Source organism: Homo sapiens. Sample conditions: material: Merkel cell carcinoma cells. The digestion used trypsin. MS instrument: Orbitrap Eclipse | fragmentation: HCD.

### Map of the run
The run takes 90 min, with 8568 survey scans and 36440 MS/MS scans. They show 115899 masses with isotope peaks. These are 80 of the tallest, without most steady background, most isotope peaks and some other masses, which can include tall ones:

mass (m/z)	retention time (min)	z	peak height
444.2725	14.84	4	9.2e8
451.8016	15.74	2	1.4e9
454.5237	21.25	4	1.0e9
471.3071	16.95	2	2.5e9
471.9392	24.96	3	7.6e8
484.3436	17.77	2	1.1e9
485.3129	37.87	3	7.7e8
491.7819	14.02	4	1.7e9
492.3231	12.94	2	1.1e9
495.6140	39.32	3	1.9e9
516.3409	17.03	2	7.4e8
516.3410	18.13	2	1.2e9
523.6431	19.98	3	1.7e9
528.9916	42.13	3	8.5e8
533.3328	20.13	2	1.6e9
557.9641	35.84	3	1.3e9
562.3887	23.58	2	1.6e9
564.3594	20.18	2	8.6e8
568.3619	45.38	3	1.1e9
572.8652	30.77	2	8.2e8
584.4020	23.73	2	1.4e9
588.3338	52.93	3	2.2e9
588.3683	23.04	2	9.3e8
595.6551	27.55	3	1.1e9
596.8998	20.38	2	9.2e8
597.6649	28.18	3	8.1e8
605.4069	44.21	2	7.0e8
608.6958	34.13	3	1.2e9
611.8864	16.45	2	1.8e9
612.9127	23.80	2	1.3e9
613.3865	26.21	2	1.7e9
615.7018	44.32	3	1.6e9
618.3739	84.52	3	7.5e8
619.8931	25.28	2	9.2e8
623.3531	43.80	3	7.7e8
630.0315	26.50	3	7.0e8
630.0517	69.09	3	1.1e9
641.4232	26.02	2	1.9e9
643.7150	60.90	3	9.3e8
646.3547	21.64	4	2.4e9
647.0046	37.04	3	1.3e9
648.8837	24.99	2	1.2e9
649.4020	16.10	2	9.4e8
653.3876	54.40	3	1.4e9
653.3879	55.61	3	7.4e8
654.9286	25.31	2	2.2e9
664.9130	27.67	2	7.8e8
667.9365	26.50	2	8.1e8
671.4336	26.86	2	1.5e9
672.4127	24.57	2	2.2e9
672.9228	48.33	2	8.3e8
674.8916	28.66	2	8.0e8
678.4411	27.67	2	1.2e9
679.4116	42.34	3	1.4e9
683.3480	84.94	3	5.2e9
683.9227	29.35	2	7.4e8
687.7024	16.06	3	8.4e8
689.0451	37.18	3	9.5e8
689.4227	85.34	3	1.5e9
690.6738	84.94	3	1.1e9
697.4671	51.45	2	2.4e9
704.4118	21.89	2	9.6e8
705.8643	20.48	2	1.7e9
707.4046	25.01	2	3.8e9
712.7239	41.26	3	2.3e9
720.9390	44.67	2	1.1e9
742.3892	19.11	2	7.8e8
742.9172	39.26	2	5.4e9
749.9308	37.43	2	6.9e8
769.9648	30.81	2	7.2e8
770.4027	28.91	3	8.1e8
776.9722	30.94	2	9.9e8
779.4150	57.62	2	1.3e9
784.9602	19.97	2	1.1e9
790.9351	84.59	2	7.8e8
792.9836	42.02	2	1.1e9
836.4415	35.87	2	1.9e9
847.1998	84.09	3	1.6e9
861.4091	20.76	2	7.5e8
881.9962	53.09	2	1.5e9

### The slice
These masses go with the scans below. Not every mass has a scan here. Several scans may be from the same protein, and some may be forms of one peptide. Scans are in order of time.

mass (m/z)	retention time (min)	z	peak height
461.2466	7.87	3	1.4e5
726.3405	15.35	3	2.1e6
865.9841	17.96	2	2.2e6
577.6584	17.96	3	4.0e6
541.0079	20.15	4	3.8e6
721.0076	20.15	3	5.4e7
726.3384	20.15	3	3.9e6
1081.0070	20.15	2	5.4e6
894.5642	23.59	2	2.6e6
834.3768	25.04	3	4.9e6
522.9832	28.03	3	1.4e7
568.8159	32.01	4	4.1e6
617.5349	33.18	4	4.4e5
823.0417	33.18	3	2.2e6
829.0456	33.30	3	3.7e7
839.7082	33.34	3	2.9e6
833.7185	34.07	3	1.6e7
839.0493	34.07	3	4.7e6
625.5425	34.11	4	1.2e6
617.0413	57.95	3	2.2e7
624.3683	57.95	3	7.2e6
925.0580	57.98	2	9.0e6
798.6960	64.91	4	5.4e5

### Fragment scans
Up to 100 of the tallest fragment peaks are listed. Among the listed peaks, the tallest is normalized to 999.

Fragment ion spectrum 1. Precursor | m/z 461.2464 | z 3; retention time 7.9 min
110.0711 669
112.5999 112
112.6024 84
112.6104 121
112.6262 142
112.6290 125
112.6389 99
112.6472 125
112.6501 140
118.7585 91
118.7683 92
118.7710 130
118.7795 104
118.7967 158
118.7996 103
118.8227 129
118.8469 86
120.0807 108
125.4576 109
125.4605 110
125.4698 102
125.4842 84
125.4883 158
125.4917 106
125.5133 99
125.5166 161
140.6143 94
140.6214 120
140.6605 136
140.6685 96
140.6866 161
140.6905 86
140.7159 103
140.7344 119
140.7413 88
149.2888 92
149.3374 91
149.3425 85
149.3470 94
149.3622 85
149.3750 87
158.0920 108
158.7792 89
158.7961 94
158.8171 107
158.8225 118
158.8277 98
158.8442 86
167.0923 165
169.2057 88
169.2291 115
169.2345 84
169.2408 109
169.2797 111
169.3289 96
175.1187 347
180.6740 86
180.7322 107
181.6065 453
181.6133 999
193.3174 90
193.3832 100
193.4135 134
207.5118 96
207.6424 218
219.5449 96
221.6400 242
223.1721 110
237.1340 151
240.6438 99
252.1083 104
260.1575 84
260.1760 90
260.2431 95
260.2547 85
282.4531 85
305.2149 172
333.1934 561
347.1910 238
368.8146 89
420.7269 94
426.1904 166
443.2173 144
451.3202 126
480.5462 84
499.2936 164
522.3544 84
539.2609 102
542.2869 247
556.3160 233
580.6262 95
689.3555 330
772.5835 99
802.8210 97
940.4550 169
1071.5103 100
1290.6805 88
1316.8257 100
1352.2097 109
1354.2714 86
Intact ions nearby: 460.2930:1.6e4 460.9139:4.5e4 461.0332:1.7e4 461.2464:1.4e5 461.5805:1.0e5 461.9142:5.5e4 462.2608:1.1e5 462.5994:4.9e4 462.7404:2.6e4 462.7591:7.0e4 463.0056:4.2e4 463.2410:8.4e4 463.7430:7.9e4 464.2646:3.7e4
Match: (+304.21)-HGGHFVHMR, secure, 99%
From: Heterogeneous nuclear ribonucleoprotein H3 (HNRNPH3, P31942)
Labelled peaks: 110.0711 is immonium H | 120.0807 is immonium F | 158.0920 is y1-NH3 | 175.1187 is y1 | 221.6400 is b1^2 | 252.1083 is int GGH | 305.2149 is tag ion | 347.1910 is b4^2 | 420.7269 is b5^2 | 426.1904 is y3-NH3 | 443.2173 is y3 | 499.2936 is b2 | 542.2869 is y4 | 556.3160 is b3 | 689.3555 is y5 | 940.4550 is y8

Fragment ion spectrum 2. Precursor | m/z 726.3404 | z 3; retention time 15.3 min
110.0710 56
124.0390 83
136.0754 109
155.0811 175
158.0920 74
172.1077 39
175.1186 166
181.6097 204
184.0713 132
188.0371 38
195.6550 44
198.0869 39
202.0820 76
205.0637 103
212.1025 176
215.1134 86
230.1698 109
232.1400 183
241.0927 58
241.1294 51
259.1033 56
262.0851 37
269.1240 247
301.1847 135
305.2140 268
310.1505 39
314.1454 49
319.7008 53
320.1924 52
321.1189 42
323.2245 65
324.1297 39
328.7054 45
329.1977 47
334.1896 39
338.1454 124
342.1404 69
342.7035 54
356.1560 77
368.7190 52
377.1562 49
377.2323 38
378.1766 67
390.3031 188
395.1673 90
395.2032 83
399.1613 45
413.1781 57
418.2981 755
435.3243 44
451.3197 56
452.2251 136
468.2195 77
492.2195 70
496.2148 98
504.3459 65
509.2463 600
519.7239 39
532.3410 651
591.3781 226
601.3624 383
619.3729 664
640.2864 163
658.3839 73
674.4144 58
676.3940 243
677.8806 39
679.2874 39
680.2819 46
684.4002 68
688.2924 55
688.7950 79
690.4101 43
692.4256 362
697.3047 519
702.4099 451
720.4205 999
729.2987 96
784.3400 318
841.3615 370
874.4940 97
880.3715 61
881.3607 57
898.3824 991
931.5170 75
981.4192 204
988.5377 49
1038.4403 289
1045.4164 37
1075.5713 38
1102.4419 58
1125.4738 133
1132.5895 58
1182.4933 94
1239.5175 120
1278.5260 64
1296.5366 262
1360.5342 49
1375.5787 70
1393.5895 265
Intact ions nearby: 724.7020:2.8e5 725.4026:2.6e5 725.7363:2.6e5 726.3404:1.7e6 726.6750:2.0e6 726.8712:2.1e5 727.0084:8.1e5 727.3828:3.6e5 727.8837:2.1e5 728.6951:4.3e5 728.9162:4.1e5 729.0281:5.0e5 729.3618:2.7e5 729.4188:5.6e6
Match: (+304.21)-LNSTPGGGSGM(+15.99)GGSGMGGYGR, secure, 99%
From: Heterogeneous nuclear ribonucleoprotein H3 (HNRNPH3, P31942)
Labelled peaks: 136.0754 is immonium Y | 155.0811 is int PG | 158.0920 is y1-NH3 | 175.1186 is y1 | 184.0713 is int NS-H2O | 202.0820 is int NS | 205.0637 is int GM(+15.99) | 212.1025 is int PGG | 215.1134 is y2-NH3 | 232.1400 is y2 | 259.1033 is int GGGS | 262.0851 is int GM(+15.99)G | 269.1240 is int PGGG | 305.2140 is tag ion | 356.1560 is int PGGGS | 378.1766 is y3-NH3 | 390.3031 is a1 | 395.2032 is y3 | 413.1781 is int PGGGSG | 418.2981 is b1 | 452.2251 is y4 | 492.2195 is y5-NH3 | 504.3459 is a2 | 509.2463 is y5 | 532.3410 is b2 | 591.3781 is a3 | 601.3624 is b3-H2O | 619.3729 is b3 | 640.2864 is y6 | 680.2819 is y7-NH3 | 692.4256 is a4 | 697.3047 is y7 | 702.4099 is b4-H2O | 720.4205 is b4 | 729.2987 is y17^2 | 784.3400 is y8 | 841.3615 is y9 | 874.4940 is b6 | 881.3607 is y10-NH3 | 898.3824 is y10 | 931.5170 is b7 | 981.4192 is y11-CH4SO | 988.5377 is b8 | 1038.4403 is y12-CH4SO | 1045.4164 is y11 | 1075.5713 is b9 | 1102.4419 is y12 | 1125.4738 is y13-CH4SO | 1132.5895 is b10 | 1182.4933 is y14-CH4SO | 1239.5175 is y15-CH4SO | 1296.5366 is y16-CH4SO | 1360.5342 is y16 | 1393.5895 is y17-CH4SO

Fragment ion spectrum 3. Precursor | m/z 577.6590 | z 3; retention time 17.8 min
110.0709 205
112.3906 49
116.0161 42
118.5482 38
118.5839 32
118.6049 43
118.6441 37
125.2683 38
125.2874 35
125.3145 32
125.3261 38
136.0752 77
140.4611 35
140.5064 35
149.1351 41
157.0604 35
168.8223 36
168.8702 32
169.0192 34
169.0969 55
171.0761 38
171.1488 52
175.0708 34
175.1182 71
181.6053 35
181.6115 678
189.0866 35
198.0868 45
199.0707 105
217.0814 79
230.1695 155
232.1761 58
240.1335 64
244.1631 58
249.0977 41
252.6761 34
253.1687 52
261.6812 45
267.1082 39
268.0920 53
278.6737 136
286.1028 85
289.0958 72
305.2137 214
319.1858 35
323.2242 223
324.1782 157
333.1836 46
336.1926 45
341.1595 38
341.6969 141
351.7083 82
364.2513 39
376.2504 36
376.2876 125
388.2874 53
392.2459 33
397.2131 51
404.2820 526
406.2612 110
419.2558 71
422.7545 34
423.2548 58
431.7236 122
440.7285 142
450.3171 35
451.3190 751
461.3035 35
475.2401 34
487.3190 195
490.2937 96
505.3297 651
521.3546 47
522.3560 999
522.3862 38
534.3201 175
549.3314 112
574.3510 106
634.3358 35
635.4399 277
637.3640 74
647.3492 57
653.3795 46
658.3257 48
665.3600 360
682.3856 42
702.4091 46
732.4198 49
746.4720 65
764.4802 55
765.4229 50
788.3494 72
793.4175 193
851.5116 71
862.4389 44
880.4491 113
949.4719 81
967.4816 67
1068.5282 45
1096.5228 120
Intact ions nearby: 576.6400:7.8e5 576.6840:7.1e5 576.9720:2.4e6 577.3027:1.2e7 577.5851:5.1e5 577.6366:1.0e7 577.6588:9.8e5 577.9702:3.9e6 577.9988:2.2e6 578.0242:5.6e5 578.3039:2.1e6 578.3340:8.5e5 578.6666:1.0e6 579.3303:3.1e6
Match: (+304.21)-VTC(+57.02)QSSELAK(+304.21), secure, 99%
From: Alpha-1,6-mannosylglycoprotein 6-beta-N-acetylglucosaminyltransferase A (MGAT5, Q09328)
Labelled peaks: 157.0604 is int SS-H2O | 175.0708 is int SS | 189.0866 is int SE-CO | 199.0707 is int SE-H2O | 217.0814 is int SE | 253.1687 is y2-NH3^2 | 261.6812 is y2^2 | 289.0958 is int C(+57.02)Q | 305.2137 is tag ion | 376.2876 is a1 | 404.2820 is b1 | 451.3190 is y1 | 487.3190 is b2-H2O | 505.3297 is b2 | 522.3560 is y2 | 635.4399 is y3 | 637.3640 is a3 | 647.3492 is b3-H2O | 665.3600 is b3 | 746.4720 is y4-H2O | 764.4802 is y4 | 765.4229 is a4 | 793.4175 is b4 | 851.5116 is y5 | 862.4389 is b5-H2O | 880.4491 is b5 | 949.4719 is b6-H2O | 967.4816 is b6 | 1068.5282 is a7 | 1096.5228 is b7

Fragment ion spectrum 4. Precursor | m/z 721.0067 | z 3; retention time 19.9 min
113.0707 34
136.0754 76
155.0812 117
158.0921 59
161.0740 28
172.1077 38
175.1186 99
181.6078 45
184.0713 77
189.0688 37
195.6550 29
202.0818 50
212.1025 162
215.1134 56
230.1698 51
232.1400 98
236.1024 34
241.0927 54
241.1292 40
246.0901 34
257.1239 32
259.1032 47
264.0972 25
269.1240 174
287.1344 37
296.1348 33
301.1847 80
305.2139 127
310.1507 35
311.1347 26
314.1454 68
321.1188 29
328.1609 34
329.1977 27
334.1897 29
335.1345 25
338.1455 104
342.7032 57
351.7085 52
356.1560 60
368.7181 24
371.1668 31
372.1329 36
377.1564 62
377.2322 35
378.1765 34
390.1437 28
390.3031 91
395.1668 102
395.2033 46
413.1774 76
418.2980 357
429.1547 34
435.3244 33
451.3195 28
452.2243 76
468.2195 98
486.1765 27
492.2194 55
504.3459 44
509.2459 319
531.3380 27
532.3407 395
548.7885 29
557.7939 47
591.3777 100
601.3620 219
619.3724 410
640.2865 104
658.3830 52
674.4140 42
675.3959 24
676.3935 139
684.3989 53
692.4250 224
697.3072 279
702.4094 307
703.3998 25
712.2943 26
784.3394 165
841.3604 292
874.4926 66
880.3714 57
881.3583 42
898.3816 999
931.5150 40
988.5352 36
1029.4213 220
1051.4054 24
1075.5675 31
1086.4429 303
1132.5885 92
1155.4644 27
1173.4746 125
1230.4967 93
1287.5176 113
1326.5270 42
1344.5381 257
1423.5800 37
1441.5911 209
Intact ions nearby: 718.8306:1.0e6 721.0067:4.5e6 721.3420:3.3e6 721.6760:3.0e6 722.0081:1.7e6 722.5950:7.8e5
Compared with scan 2, the neutral mass is about 16.00 Da lighter. The peaks in common include that scan's y3, y4, y5, y6, y7, y8, y9 and y10. Moved by the same mass: that scan's y11 to 1029.4213, y12 to 1086.4429, y16 to 1344.5381.
Match: (+304.21)-LNSTPGGGSGMGGSGMGGYGR, secure, 99%
From: Heterogeneous nuclear ribonucleoprotein H3 (HNRNPH3, P31942)
Labelled peaks: 136.0754 is immonium Y | 155.0812 is int PG | 158.0921 is y1-NH3 | 161.0740 is int GM-CO | 175.1186 is y1 | 184.0713 is int NS-H2O | 189.0688 is int GM | 202.0818 is int NS | 212.1025 is int PGG | 215.1134 is y2-NH3 | 232.1400 is y2 | 246.0901 is int GMG | 259.1032 is int GGGS | 269.1240 is int PGGG | 305.2139 is tag ion | 335.1345 is int GGYG | 356.1560 is int PGGGS | 378.1765 is y3-NH3 | 390.3031 is a1 | 395.2033 is y3 | 413.1774 is int PGGGSG | 418.2980 is b1 | 452.2243 is y4 | 492.2194 is y5-NH3 | 504.3459 is a2 | 509.2459 is y5 | 532.3407 is b2 | 591.3777 is a3 | 601.3620 is b3-H2O | 619.3724 is b3 | 640.2865 is y6 | 697.3072 is y7 | 702.4094 is b4-H2O | 703.3998 is b4-NH3 | 712.2943 is y17-H2O^2 | 784.3394 is y8 | 841.3604 is y9 | 874.4926 is b6 | 880.3714 is y10-H2O | 881.3583 is y10-NH3 | 898.3816 is y10 | 931.5150 is b7 | 988.5352 is b8 | 1029.4213 is y11 | 1075.5675 is b9 | 1086.4429 is y12 | 1132.5885 is b10 | 1155.4644 is y13-H2O | 1173.4746 is y13 | 1230.4967 is y14 | 1287.5176 is y15 | 1326.5270 is y16-H2O | 1344.5381 is y16 | 1423.5800 is y17-H2O | 1441.5911 is y17

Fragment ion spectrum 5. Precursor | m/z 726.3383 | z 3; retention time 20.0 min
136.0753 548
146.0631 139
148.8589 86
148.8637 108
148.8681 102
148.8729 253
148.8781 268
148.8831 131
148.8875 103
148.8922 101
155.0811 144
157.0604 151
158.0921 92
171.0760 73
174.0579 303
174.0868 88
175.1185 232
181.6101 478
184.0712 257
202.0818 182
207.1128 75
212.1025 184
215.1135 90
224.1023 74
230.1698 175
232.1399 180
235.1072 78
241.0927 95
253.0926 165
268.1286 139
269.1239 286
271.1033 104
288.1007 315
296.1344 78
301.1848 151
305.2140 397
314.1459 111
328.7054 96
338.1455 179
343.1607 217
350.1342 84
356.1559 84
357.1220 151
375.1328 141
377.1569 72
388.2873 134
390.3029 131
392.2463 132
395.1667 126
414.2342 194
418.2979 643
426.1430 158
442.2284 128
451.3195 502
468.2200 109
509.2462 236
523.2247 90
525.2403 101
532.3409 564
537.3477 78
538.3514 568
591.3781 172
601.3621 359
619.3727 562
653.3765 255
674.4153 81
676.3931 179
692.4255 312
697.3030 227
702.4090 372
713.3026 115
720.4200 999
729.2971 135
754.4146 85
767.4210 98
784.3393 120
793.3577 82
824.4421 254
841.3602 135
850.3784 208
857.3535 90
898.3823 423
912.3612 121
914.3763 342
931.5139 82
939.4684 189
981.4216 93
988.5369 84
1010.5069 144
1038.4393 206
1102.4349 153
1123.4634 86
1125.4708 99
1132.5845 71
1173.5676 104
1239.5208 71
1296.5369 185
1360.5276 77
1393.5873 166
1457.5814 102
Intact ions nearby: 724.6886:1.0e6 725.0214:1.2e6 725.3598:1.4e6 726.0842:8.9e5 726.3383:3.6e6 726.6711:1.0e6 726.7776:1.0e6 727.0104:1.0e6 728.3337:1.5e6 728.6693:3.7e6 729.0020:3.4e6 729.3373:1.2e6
Same precursor as scan 2, but 5 min later. Shared peaks include scan 2's y5, y7, y8, y9, y10, y12, y16 and y17^2.
Match: (+304.21)-LNSTPGGGSGM(+15.99)GGSGMGGYGR, probable, 95%
From: Heterogeneous nuclear ribonucleoprotein H3 (HNRNPH3, P31942)
Labelled peaks: 136.0753 is immonium Y | 158.0921 is y1-NH3 | 175.1185 is y1 | 184.0712 is int GGS-H2O | 202.0818 is int GGS | 212.1025 is int PGG | 215.1135 is y2-NH3 | 232.1399 is y2 | 269.1239 is int PGGG | 305.2140 is tag ion | 343.1607 is int STPG | 356.1559 is int PGGGS | 390.3029 is a1 | 418.2979 is b1 | 509.2462 is y5 | 532.3409 is b2 | 591.3781 is a3 | 601.3621 is b3-H2O | 619.3727 is b3 | 692.4255 is a4 | 697.3030 is y7 | 702.4090 is b4-H2O | 720.4200 is b4 | 729.2971 is y17^2 | 784.3393 is y8 | 841.3602 is y9 | 898.3823 is y10 | 931.5139 is b7 | 981.4216 is y11-CH4SO | 988.5369 is b8 | 1038.4393 is y12-CH4SO | 1102.4349 is y12 | 1125.4708 is y13-CH4SO | 1132.5845 is b10 | 1239.5208 is y15-CH4SO | 1296.5369 is y16-CH4SO | 1360.5276 is y16 | 1393.5873 is y17-CH4SO | 1457.5814 is y17

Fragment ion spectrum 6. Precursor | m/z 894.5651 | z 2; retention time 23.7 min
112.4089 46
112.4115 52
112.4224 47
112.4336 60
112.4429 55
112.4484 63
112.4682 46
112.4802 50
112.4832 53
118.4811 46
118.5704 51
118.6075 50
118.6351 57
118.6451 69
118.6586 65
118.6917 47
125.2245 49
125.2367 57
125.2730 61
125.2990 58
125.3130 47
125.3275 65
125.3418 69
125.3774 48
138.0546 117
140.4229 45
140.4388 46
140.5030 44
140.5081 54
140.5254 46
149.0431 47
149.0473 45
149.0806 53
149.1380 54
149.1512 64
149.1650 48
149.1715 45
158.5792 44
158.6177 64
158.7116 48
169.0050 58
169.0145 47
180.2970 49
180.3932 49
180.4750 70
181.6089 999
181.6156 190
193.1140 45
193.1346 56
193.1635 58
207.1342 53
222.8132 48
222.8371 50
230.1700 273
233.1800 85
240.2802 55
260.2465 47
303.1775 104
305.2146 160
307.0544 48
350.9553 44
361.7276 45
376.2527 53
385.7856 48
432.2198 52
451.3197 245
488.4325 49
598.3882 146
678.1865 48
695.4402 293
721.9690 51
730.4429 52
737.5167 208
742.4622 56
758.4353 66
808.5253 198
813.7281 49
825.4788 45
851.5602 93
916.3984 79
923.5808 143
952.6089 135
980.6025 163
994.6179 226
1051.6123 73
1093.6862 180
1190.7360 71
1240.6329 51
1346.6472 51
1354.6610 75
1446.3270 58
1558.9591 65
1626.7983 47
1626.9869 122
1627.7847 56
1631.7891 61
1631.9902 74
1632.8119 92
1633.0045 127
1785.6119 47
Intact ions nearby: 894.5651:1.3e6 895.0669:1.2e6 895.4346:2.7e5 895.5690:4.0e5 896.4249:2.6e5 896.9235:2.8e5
Match: (+304.21)-K(+304.21)GEAVPFK(+304.21), favoured, 80%; (+304.21)-K(+304.21)NEPIFK(+304.21), outside chance, 15%
More than one sequence is compatible with the scan.
From: Plasma membrane calcium-transporting ATPase 4 (ATP2B4, P23634), if the peptide is right
Labelled peaks for the leading candidate: 305.2146 is tag ion | 451.3197 is y1 | 598.3882 is y2 | 695.4402 is y3 | 737.5167 is b1 | 923.5808 is b3 | 994.6179 is b4 | 1051.6123 is y7 | 1093.6862 is b5 | 1190.7360 is b6

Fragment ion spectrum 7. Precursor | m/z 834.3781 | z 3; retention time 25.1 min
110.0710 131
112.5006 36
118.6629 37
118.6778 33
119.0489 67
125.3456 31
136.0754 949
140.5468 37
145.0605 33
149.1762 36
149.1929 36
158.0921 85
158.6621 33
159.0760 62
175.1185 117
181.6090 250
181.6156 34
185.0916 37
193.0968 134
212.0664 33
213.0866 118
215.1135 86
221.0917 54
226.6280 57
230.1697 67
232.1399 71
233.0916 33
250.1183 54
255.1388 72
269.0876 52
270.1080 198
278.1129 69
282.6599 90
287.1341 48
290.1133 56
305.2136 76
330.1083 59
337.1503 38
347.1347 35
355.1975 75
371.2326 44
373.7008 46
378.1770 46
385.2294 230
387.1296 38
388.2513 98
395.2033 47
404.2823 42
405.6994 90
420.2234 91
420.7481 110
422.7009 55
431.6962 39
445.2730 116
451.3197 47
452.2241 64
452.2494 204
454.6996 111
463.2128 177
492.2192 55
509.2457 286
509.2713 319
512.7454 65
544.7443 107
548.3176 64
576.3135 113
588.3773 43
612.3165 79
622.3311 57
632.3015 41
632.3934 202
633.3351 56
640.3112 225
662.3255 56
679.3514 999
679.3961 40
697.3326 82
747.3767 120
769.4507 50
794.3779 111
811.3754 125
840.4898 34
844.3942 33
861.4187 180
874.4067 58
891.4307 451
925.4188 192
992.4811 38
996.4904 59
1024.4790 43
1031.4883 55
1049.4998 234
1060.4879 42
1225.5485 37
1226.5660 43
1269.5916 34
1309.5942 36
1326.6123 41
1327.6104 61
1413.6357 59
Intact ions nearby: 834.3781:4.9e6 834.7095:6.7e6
Match: (+304.21)-M(+15.99)GMGNNYSGGYGTPDGLGGYGR, secure, 99%
From: Heterogeneous nuclear ribonucleoprotein H3 (HNRNPH3, P31942)
Labelled peaks: 136.0754 is immonium Y | 145.0605 is int SG | 158.0921 is y1-NH3 | 159.0760 is int GT | 175.1185 is y1 | 185.0916 is int PD-CO | 193.0968 is int GY-CO | 213.0866 is int PD | 215.1135 is y2-NH3 | 221.0917 is int GY | 232.1399 is y2 | 250.1183 is int NY-CO | 270.1080 is int PDG | 278.1129 is int NY | 305.2136 is tag ion | 378.1770 is y3-NH3 | 395.2033 is y3 | 445.2730 is b2-CH4SO | 452.2241 is y4 | 452.2494 is b1 | 492.2192 is y5-NH3 | 509.2457 is y5 | 509.2713 is b2 | 576.3135 is b3-CH4SO | 612.3165 is a3 | 622.3311 is y6 | 633.3351 is b4-CH4SO | 640.3112 is b3 | 662.3255 is y7-NH3 | 679.3514 is y7 | 697.3326 is b4 | 747.3767 is b5-CH4SO | 794.3779 is y8 | 811.3754 is b5 | 861.4187 is b6-CH4SO | 874.4067 is y9-NH3 | 891.4307 is y9 | 925.4188 is b6 | 992.4811 is y10 | 1024.4790 is b7-CH4SO | 1031.4883 is y11-H2O | 1049.4998 is y11 | 1269.5916 is y13 | 1326.6123 is y14 | 1327.6104 is y14+i | 1413.6357 is y15

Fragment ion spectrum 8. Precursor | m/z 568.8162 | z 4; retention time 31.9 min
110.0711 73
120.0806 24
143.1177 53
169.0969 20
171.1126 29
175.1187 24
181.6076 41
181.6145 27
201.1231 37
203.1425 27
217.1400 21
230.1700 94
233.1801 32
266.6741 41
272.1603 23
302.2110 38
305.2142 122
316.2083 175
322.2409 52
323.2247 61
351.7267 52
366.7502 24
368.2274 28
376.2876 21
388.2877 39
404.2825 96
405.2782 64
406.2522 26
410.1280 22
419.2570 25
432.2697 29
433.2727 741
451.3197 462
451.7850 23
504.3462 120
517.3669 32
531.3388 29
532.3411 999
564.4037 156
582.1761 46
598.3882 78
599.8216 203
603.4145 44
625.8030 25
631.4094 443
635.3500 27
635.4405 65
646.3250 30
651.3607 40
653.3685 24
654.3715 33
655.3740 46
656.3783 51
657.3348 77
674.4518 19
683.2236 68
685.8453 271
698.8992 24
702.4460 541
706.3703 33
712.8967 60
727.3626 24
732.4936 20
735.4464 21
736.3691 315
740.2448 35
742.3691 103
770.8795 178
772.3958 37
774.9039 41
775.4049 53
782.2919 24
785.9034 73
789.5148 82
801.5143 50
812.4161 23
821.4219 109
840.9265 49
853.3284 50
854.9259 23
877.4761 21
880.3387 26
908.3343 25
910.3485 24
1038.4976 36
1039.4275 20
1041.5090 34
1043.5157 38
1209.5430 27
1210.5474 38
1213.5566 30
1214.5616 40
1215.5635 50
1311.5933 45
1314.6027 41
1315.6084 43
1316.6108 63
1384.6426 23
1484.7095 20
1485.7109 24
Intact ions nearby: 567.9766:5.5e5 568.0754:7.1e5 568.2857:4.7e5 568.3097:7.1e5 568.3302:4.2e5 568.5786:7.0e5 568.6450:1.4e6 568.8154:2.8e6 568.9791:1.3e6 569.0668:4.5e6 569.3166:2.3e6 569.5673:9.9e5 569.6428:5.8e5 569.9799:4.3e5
Match: (+304.21)-QVVAVTGDGTNDGPALK(+304.21) + a sodium ion in place of a proton (+21.982 Da) (site open), probable, 90%
From: Plasma membrane calcium-transporting ATPase 4 (ATP2B4, P23634) (or a close relative)
Labelled peaks: 143.1177 is int VA-CO | 169.0969 is int PA | 171.1126 is int VA | 201.1231 is int VT | 272.1603 is int AVT | 305.2142 is tag ion | 366.7502 is y4^2 | 405.2782 is a1 | 410.1280 is int GTND(+21.98) | 433.2727 is b1 | 451.3197 is y1 | 504.3462 is a2 | 532.3411 is b2 | 564.4037 is y2 | 599.8216 is y9^2 | 603.4145 is a3 | 631.4094 is b3 | 635.4405 is y3 | 657.3348 is y10^2 | 674.4518 is a4 | 685.8453 is y11^2 | 702.4460 is b4 | 727.3626 is y12-H2O^2 | 732.4936 is y4 | 736.3691 is y12^2 | 785.9034 is y13^2 | 789.5148 is y5 | 801.5143 is b5 | 812.4161 is y14-H2O^2 | 821.4219 is y14^2

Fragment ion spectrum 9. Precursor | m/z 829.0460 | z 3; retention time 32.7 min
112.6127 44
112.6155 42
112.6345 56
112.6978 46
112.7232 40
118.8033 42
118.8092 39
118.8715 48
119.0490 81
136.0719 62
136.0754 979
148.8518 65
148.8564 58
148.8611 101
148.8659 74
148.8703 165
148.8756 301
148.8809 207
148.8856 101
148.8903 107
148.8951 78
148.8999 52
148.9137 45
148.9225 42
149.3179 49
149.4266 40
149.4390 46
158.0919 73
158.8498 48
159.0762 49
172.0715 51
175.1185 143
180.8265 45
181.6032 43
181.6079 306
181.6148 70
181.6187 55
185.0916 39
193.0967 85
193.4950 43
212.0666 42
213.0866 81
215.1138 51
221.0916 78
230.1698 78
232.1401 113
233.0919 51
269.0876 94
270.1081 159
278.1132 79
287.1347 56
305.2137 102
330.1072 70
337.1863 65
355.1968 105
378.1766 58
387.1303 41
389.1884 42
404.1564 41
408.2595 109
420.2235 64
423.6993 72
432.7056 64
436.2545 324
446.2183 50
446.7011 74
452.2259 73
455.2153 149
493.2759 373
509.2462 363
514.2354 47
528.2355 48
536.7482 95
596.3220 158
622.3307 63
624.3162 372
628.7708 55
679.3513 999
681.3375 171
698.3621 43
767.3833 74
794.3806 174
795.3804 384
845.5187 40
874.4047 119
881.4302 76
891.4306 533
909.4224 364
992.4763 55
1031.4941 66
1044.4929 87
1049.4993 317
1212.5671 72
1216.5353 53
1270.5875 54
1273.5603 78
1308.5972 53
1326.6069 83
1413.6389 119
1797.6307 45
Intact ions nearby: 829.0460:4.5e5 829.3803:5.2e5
Against scan 7, this peptide measures about 16.00 Da lighter. Recurring here: scan 7's y6, y7, y8, y9, y10, y11, y14 and y15. Shifted by that mass: that scan's b1 to 436.2545, b2 to 493.2759, b3 to 624.3162, b4 to 681.3375, b5 to 795.3804.
Match: (+304.21)-MGMGNNYSGGYGTPDGLGGYGR, secure, 99%
From: Heterogeneous nuclear ribonucleoprotein H3 (HNRNPH3, P31942)
Labelled peaks: 136.0754 is immonium Y | 158.0919 is y1-NH3 | 159.0762 is int GT | 172.0715 is int GN | 175.1185 is y1 | 185.0916 is int PD-CO | 193.0967 is int GY-CO | 213.0866 is int PD | 215.1138 is y2-NH3 | 221.0916 is int GY | 232.1401 is y2 | 270.1081 is int PDG | 278.1132 is int NY | 305.2137 is tag ion | 378.1766 is y3-NH3 | 408.2595 is a1 | 436.2545 is b1 | 446.2183 is y9^2 | 452.2259 is y4 | 493.2759 is b2 | 509.2462 is y5 | 596.3220 is a3 | 622.3307 is y6 | 624.3162 is b3 | 679.3513 is y7 | 681.3375 is b4 | 767.3833 is a5 | 794.3806 is y8 | 795.3804 is b5 | 874.4047 is y9-NH3 | 881.4302 is a6 | 891.4306 is y9 | 909.4224 is b6 | 992.4763 is y10 | 1031.4941 is y11-H2O | 1049.4993 is y11 | 1212.5671 is y12 | 1216.5353 is b9 | 1273.5603 is b10 | 1308.5972 is y14-H2O | 1326.6069 is y14 | 1413.6389 is y15

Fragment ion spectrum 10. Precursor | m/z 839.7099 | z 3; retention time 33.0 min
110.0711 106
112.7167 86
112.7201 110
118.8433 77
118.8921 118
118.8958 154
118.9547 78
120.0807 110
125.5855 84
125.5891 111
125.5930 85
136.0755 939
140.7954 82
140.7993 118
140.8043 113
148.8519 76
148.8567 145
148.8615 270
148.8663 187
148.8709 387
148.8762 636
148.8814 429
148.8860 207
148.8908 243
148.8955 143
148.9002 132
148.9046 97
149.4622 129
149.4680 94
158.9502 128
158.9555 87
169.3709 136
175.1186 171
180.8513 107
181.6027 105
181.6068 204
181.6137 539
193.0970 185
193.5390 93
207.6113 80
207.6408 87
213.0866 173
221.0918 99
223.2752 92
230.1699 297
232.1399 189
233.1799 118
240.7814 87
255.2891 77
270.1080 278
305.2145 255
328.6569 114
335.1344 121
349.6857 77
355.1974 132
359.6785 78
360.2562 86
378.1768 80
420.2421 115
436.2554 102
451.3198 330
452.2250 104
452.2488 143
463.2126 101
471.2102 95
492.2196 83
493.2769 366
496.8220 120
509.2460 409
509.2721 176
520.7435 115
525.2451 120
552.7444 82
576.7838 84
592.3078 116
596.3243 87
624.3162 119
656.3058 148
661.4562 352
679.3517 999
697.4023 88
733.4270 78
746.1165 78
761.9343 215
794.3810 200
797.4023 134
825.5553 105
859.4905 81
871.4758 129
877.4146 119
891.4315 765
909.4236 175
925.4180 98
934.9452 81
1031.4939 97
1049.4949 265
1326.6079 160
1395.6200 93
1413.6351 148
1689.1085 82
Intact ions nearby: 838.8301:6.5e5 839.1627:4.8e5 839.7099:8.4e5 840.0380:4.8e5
Relative to scan 7, this peptide measures about 16.00 Da heavier. Recurring here: that scan's y4, y5, y7, y8, y9, y11, y14 and y15. Moved by the same mass: scan 7's b3 to 656.3058.
Match: (+304.21)-M(+15.99)GM(+15.99)GNNYSGGYGTPDGLGGYGR, secure, 99%
From: Heterogeneous nuclear ribonucleoprotein H3 (HNRNPH3, P31942)
Labelled peaks: 136.0755 is immonium Y | 175.1186 is y1 | 232.1399 is y2 | 270.1080 is int PDG | 305.2145 is tag ion | 335.1344 is int GGYG | 378.1768 is y3-NH3 | 452.2250 is y4 | 452.2488 is b1 | 492.2196 is y5-NH3 | 509.2460 is y5 | 509.2721 is b2 | 592.3078 is b3-CH4SO | 656.3058 is b3 | 679.3517 is y7 | 794.3810 is y8 | 877.4146 is b6-CH4SO | 891.4315 is y9 | 1031.4939 is y11-H2O | 1049.4949 is y11 | 1326.6079 is y14 | 1395.6200 is y15-H2O | 1413.6351 is y15

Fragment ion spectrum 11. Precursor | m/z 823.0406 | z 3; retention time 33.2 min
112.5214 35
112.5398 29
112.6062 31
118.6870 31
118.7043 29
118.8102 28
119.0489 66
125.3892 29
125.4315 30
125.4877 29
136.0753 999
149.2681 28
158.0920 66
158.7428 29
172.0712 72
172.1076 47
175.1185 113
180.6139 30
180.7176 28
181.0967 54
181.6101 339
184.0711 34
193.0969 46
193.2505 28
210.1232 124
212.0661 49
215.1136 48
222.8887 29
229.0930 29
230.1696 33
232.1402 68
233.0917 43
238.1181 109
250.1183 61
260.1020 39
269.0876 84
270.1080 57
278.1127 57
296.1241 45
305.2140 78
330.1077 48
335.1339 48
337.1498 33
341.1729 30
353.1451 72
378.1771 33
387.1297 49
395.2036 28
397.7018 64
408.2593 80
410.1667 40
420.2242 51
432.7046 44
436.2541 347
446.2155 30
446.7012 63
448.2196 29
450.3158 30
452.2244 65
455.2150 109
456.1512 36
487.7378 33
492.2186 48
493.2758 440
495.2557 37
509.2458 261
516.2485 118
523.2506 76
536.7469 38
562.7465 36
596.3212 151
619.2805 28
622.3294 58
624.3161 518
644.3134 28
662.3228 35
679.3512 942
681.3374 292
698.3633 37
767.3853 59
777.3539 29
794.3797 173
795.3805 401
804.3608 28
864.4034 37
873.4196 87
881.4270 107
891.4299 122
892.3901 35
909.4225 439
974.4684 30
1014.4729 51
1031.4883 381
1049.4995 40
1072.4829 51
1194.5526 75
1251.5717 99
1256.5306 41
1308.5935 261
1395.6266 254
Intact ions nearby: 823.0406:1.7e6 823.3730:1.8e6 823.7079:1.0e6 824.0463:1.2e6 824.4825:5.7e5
Relative to scan 9, this peptide measures about 18.02 Da lighter. The peaks in common include scan 9's y2, y4, y5, y6, y7, y8, y9 and y9^2. Shifted by that mass: scan 9's y10 to 974.4684, y11 to 1031.4883, y12 to 1194.5526, y14 to 1308.5935, y15 to 1395.6266.
Match: (+304.21)-MGMGNNYSGGYGT(-18.01)PDGLGGYGR, probable, 90%
From: Heterogeneous nuclear ribonucleoprotein H3 (HNRNPH3, P31942)
Labelled peaks: 136.0753 is immonium Y | 158.0920 is y1-NH3 | 172.0712 is int GN | 175.1185 is y1 | 181.0967 is int T(-18.01)P | 215.1136 is y2-NH3 | 229.0930 is int NN | 232.1402 is y2 | 238.1181 is int GT(-18.01)P | 250.1183 is int NY-CO | 270.1080 is int PDG | 278.1127 is int NY | 296.1241 is int T(-18.01)PD | 305.2140 is tag ion | 335.1339 is int GGYG | 353.1451 is int GT(-18.01)PD | 378.1771 is y3-NH3 | 395.2036 is y3 | 408.2593 is a1 | 436.2541 is b1 | 446.2155 is y9^2 | 452.2244 is y4 | 487.7378 is y10^2 | 492.2186 is y5-NH3 | 493.2758 is b2 | 509.2458 is y5 | 516.2485 is y11^2 | 596.3212 is a3 | 622.3294 is y6 | 624.3161 is b3 | 662.3228 is y7-NH3 | 679.3512 is y7 | 681.3374 is b4 | 767.3853 is a5 | 777.3539 is y8-NH3 | 794.3797 is y8 | 795.3805 is b5 | 873.4196 is y9-H2O | 881.4270 is a6 | 891.4299 is y9 | 892.3901 is b6-NH3 | 909.4225 is b6 | 974.4684 is y10 | 1031.4883 is y11 | 1072.4829 is b7 | 1194.5526 is y12 | 1251.5717 is y13 | 1256.5306 is b10-NH3 | 1308.5935 is y14 | 1395.6266 is y15

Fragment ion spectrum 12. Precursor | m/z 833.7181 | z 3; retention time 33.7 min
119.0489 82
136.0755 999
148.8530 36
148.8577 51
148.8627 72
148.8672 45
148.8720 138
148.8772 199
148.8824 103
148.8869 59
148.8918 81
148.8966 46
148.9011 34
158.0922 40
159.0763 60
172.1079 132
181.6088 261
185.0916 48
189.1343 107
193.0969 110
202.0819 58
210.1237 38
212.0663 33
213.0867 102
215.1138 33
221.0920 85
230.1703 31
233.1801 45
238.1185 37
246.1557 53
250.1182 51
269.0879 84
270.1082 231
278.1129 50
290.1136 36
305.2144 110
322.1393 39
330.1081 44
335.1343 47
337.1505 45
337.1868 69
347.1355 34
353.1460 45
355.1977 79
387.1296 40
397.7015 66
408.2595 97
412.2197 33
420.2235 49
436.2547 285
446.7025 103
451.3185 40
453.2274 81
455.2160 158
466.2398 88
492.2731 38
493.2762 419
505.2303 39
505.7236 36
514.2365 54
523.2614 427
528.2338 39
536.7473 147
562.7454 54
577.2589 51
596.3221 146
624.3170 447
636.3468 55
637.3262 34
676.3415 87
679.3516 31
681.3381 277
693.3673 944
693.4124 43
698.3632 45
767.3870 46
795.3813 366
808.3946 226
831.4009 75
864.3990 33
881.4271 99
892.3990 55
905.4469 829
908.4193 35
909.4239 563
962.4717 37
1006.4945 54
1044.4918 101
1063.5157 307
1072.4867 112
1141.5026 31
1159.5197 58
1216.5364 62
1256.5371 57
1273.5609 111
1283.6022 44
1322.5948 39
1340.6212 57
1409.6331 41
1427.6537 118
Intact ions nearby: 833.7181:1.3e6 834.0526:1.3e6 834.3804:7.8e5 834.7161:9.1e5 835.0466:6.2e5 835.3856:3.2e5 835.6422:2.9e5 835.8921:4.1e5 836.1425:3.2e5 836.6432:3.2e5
Compared with scan 9, this peptide measures about 14.02 Da heavier. The peaks in common include that scan's b1, b2, b3, b4, b5, b6, b9 and b10. Shifted by that mass: that scan's y1 to 189.1343, y2 to 246.1557, y4 to 466.2398, y5 to 523.2614, y6 to 636.3468.
Match: (+304.21)-MGMGNNYSGGYGTPDGLGGYGR(+14.02), probable, 90%
From: Heterogeneous nuclear ribonucleoprotein H3 (HNRNPH3, P31942)
Labelled peaks: 136.0755 is immonium Y | 159.0763 is int GT | 172.1079 is y1-NH3 | 185.0916 is int PD-CO | 189.1343 is y1 | 193.0969 is int GY-CO | 202.0819 is int SGG | 213.0867 is int PD | 221.0920 is int GY | 246.1557 is y2 | 250.1182 is int NY-CO | 270.1082 is int PDG | 278.1129 is int NY | 305.2144 is tag ion | 322.1393 is int YGT | 335.1343 is int GGYG | 408.2595 is a1 | 436.2547 is b1 | 453.2274 is y9^2 | 466.2398 is y4 | 493.2762 is b2 | 523.2614 is y5 | 596.3221 is a3 | 624.3170 is b3 | 636.3468 is y6 | 676.3415 is y7-NH3 | 681.3381 is b4 | 693.3673 is y7 | 767.3870 is a5 | 795.3813 is b5 | 808.3946 is y8 | 881.4271 is a6 | 892.3990 is b6-NH3 | 905.4469 is y9 | 909.4239 is b6 | 1006.4945 is y10 | 1044.4918 is a7 | 1063.5157 is y11 | 1072.4867 is b7 | 1141.5026 is b8-H2O | 1159.5197 is b8 | 1216.5364 is b9 | 1256.5371 is b10-NH3 | 1273.5609 is b10 | 1283.6022 is y13 | 1340.6212 is y14 | 1409.6331 is y15-H2O | 1427.6537 is y15

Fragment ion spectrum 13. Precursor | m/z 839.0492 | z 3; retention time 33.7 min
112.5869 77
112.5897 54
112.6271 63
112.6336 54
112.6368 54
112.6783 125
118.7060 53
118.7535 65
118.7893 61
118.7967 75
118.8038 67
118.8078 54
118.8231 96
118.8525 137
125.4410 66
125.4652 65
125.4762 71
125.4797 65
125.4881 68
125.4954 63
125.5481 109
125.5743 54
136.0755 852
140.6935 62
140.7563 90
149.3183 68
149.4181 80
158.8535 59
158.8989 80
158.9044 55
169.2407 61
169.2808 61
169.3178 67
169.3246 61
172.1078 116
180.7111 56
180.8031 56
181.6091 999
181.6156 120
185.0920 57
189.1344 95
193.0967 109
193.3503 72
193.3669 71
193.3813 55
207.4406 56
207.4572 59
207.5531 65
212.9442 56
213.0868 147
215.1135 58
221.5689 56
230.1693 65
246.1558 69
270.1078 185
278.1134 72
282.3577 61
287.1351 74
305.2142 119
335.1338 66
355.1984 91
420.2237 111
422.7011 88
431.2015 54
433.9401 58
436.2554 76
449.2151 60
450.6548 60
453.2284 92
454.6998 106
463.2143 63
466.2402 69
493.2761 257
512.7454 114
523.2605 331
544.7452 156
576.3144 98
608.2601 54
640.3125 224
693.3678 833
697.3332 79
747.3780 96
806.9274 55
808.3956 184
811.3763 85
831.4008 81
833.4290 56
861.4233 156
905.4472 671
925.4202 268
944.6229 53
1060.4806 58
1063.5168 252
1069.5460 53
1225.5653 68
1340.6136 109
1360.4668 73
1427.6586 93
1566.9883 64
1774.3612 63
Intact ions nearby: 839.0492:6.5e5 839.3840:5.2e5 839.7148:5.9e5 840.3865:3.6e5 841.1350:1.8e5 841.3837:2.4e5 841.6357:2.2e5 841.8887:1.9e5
Relative to scan 7, this peptide measures about 14.01 Da heavier. Shared peaks include scan 7's b3, b4, b5 and b6. Moved by the same mass: that scan's y1 to 189.1344, y2 to 246.1558, y4 to 466.2402, y5 to 523.2605, y7 to 693.3678.
Match: (+304.21)-MGM(+15.99)GNNYSGGYGTPDGLGGYGR(+14.02), probable, 90%
From: Heterogeneous nuclear ribonucleoprotein H3 (HNRNPH3, P31942)
Labelled peaks: 136.0755 is immonium Y | 172.1078 is y1-NH3 | 185.0920 is int PD-CO | 189.1344 is y1 | 213.0868 is int PD | 246.1558 is y2 | 270.1078 is int PDG | 278.1134 is int NY | 305.2142 is tag ion | 335.1338 is int GGYG | 436.2554 is b1 | 449.2151 is y4-NH3 | 453.2284 is y9^2 | 466.2402 is y4 | 493.2761 is b2 | 523.2605 is y5 | 576.3144 is b3-CH4SO | 640.3125 is b3 | 693.3678 is y7 | 697.3332 is b4 | 747.3780 is b5-CH4SO | 808.3956 is y8 | 811.3763 is b5 | 861.4233 is b6-CH4SO | 905.4472 is y9 | 925.4202 is b6 | 1063.5168 is y11 | 1225.5653 is b10-CH4SO | 1340.6136 is y14 | 1427.6586 is y15

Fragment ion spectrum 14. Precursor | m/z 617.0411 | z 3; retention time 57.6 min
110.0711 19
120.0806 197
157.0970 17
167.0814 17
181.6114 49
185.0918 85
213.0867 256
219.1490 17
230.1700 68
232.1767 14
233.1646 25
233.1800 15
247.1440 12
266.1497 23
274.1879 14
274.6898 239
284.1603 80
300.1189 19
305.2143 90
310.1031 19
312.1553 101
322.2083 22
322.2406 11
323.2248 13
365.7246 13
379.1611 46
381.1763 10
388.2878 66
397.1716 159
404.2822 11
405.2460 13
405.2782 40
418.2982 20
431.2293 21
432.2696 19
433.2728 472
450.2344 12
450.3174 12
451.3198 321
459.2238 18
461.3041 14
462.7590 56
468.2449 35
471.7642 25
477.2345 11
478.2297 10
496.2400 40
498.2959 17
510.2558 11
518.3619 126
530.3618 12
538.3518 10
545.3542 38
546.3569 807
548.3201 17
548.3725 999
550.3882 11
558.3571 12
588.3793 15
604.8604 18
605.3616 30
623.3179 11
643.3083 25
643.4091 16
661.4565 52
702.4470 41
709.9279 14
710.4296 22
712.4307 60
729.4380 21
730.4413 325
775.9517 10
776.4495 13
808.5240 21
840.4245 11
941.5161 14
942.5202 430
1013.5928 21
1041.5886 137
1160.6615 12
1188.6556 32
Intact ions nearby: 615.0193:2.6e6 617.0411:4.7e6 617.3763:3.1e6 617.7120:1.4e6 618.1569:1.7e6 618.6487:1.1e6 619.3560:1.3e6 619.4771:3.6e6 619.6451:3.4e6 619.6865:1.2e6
Match: (+304.21)-QIPSPDVFLPK(+304.21), secure, 99%
From: Plasma membrane calcium-transporting ATPase 4 (ATP2B4, P23634)
Labelled peaks: 120.0806 is immonium F | 157.0970 is int PS-CO | 167.0814 is int PS-H2O | 185.0918 is int PS | 213.0867 is int PD | 219.1490 is int VF-CO | 247.1440 is int VF | 274.6898 is y2^2 | 300.1189 is int SPD | 305.2143 is tag ion | 312.1553 is int PDV | 397.1716 is int PSPD | 405.2782 is a1 | 433.2728 is b1 | 451.3198 is y1 | 459.2238 is int PDVF | 496.2400 is int PSPDV | 518.3619 is a2 | 530.3618 is y2-H2O | 546.3569 is b2 | 548.3725 is y2 | 643.3083 is int PSPDVF | 643.4091 is b3 | 661.4565 is y3 | 702.4470 is a4 | 712.4307 is b4-H2O | 730.4413 is b4 | 808.5240 is y4 | 942.5202 is b6 | 1013.5928 is a7 | 1041.5886 is b7 | 1160.6615 is a8 | 1188.6556 is b8

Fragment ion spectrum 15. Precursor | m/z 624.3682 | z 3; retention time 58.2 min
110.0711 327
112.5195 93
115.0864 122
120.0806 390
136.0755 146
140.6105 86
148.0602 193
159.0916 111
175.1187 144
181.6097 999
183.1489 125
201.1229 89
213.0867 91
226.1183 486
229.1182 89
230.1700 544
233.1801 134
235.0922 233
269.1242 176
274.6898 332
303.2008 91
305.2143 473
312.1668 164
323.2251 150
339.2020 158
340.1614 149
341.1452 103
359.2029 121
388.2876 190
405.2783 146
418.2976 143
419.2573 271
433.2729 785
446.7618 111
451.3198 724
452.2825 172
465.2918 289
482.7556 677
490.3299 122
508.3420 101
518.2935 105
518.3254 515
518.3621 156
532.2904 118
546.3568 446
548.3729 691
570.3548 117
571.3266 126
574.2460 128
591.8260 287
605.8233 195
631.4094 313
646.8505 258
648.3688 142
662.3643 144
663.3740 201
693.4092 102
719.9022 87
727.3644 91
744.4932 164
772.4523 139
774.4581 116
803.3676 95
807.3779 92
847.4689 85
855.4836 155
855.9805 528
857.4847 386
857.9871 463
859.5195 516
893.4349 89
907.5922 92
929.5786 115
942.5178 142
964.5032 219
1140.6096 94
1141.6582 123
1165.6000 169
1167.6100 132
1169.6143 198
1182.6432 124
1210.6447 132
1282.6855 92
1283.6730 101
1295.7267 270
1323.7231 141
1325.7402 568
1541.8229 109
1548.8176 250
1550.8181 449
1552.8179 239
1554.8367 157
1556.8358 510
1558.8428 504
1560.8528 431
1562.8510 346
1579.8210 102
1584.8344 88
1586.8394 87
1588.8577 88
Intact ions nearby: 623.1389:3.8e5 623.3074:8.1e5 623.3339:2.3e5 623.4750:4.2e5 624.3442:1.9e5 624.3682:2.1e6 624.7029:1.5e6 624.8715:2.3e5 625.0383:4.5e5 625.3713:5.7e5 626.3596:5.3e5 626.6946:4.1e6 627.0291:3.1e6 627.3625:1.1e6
Relative to scan 14, this peptide measures about 21.98 Da heavier. Shared peaks include scan 14's b1, b2, y1, y2 and y2^2. Moved by the same mass: scan 14's b6 to 964.5032, b8 to 1210.6447.
Match: (+304.21)-QIPSPDVFLPK(+304.21) with a sodium ion in place of a proton (+21.982 Da) (unlocalised), probable, 90%
From: Plasma membrane calcium-transporting ATPase 4 (ATP2B4, P23634)
Labelled peaks: 120.0806 is immonium F | 274.6898 is y2^2 | 305.2143 is tag ion | 405.2783 is a1 | 433.2729 is b1 | 451.3198 is y1 | 518.3621 is a2 | 546.3568 is b2 | 548.3729 is y2 | 571.3266 is y7^2 | 663.3740 is y9^2 | 907.5922 is y5 | 964.5032 is b6 | 1141.6582 is y7 | 1182.6432 is a8 | 1210.6447 is b8 | 1295.7267 is a9 | 1323.7231 is b9 | 1325.7402 is y9

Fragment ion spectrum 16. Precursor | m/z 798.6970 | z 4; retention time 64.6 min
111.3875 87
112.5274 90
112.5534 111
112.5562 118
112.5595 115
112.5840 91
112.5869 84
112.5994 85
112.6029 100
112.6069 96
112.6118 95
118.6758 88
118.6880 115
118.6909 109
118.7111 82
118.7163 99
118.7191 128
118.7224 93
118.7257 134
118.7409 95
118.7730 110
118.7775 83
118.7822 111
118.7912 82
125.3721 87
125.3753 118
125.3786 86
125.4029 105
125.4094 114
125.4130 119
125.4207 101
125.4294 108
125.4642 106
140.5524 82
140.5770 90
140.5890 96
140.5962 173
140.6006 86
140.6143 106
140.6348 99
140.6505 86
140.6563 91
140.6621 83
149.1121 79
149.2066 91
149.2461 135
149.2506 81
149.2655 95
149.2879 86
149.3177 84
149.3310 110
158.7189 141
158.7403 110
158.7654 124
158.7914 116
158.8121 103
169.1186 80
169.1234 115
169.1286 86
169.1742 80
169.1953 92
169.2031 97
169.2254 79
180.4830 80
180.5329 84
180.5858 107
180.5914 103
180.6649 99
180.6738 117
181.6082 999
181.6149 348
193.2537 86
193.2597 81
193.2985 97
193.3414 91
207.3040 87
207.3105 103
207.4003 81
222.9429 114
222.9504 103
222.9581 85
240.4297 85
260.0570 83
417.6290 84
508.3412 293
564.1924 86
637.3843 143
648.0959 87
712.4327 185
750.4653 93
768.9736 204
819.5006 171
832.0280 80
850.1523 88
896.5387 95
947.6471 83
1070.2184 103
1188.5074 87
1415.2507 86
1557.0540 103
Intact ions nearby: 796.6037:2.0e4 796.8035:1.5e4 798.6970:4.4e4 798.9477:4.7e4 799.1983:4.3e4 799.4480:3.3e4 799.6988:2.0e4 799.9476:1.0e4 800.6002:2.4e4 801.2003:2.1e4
Match: (+304.21)-AIATK(+304.21)C(+57.02)GILTPGDDFLC(+57.02)LEGK(+304.21), probable, 90%
From: Plasma membrane calcium-transporting ATPase 4 (ATP2B4, P23634)
Labelled peaks: 508.3412 is y2 | 637.3843 is y3 | 712.4327 is b8^2 | 750.4653 is y4 | 768.9736 is b9^2 | 819.5006 is b10^2 | 896.5387 is b12^2

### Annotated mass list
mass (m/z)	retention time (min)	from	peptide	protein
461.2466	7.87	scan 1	(+304.21)-HGGHFVHMR	HNRNPH3
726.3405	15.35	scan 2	(+304.21)-LNSTPGGGSGM(+15.99)GGSGMGGYGR	HNRNPH3
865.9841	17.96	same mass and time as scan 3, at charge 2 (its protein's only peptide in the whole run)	(+304.21)-VTC(+57.02)QSSELAK(+304.21)	MGAT5 (rests on one peptide)
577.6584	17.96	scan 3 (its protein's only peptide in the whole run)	(+304.21)-VTC(+57.02)QSSELAK(+304.21)	MGAT5 (rests on one peptide)
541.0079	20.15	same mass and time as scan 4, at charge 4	(+304.21)-LNSTPGGGSGMGGSGMGGYGR	HNRNPH3
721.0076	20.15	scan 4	(+304.21)-LNSTPGGGSGMGGSGMGGYGR	HNRNPH3
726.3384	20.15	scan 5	(+304.21)-LNSTPGGGSGM(+15.99)GGSGMGGYGR	HNRNPH3
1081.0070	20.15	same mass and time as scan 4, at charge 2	(+304.21)-LNSTPGGGSGMGGSGMGGYGR	HNRNPH3
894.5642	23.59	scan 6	(+304.21)-K(+304.21)GEAVPFK(+304.21) (uncertain)	ATP2B4, if the peptide is right
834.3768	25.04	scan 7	(+304.21)-M(+15.99)GMGNNYSGGYGTPDGLGGYGR	HNRNPH3
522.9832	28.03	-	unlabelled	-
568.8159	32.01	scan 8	(+304.21)-QVVAVTGDGTNDGPALK(+304.21) with a sodium ion in place of a proton (+21.982 Da); the site is not settled	ATP2B4 (or a close relative)
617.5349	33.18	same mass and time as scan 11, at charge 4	(+304.21)-MGMGNNYSGGYGT(-18.01)PDGLGGYGR	HNRNPH3
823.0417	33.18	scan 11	(+304.21)-MGMGNNYSGGYGT(-18.01)PDGLGGYGR	HNRNPH3
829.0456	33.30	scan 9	(+304.21)-MGMGNNYSGGYGTPDGLGGYGR	HNRNPH3
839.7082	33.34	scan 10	(+304.21)-M(+15.99)GM(+15.99)GNNYSGGYGTPDGLGGYGR	HNRNPH3
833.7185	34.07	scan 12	(+304.21)-MGMGNNYSGGYGTPDGLGGYGR(+14.02)	HNRNPH3
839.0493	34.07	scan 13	(+304.21)-MGM(+15.99)GNNYSGGYGTPDGLGGYGR(+14.02)	HNRNPH3
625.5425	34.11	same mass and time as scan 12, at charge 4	(+304.21)-MGMGNNYSGGYGTPDGLGGYGR(+14.02)	HNRNPH3
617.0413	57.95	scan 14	(+304.21)-QIPSPDVFLPK(+304.21)	ATP2B4
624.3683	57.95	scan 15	(+304.21)-QIPSPDVFLPK(+304.21) with a sodium ion in place of a proton (+21.982 Da) (unlocalised)	ATP2B4
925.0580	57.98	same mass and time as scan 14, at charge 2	(+304.21)-QIPSPDVFLPK(+304.21)	ATP2B4
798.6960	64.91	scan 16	(+304.21)-AIATK(+304.21)C(+57.02)GILTPGDDFLC(+57.02)LEGK(+304.21)	ATP2B4

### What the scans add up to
- Scans 1, 2, 4, 5, 7, 9, 10, 11, 12 and 13: 3 peptides of Heterogeneous nuclear ribonucleoprotein H3 (HNRNPH3, P31942). These scans cover residues 192-200, 267-287 and 302-323 of its 346 residues.
- Scans 8, 14, 15 and 16: 3 peptides of Plasma membrane calcium-transporting ATPase 4 (ATP2B4, P23634). These scans cover residues 489-499, 705-725 and 778-794 of its 1241 residues. 1 of the peptides could also come from a close relative. Scan 6 may belong here too.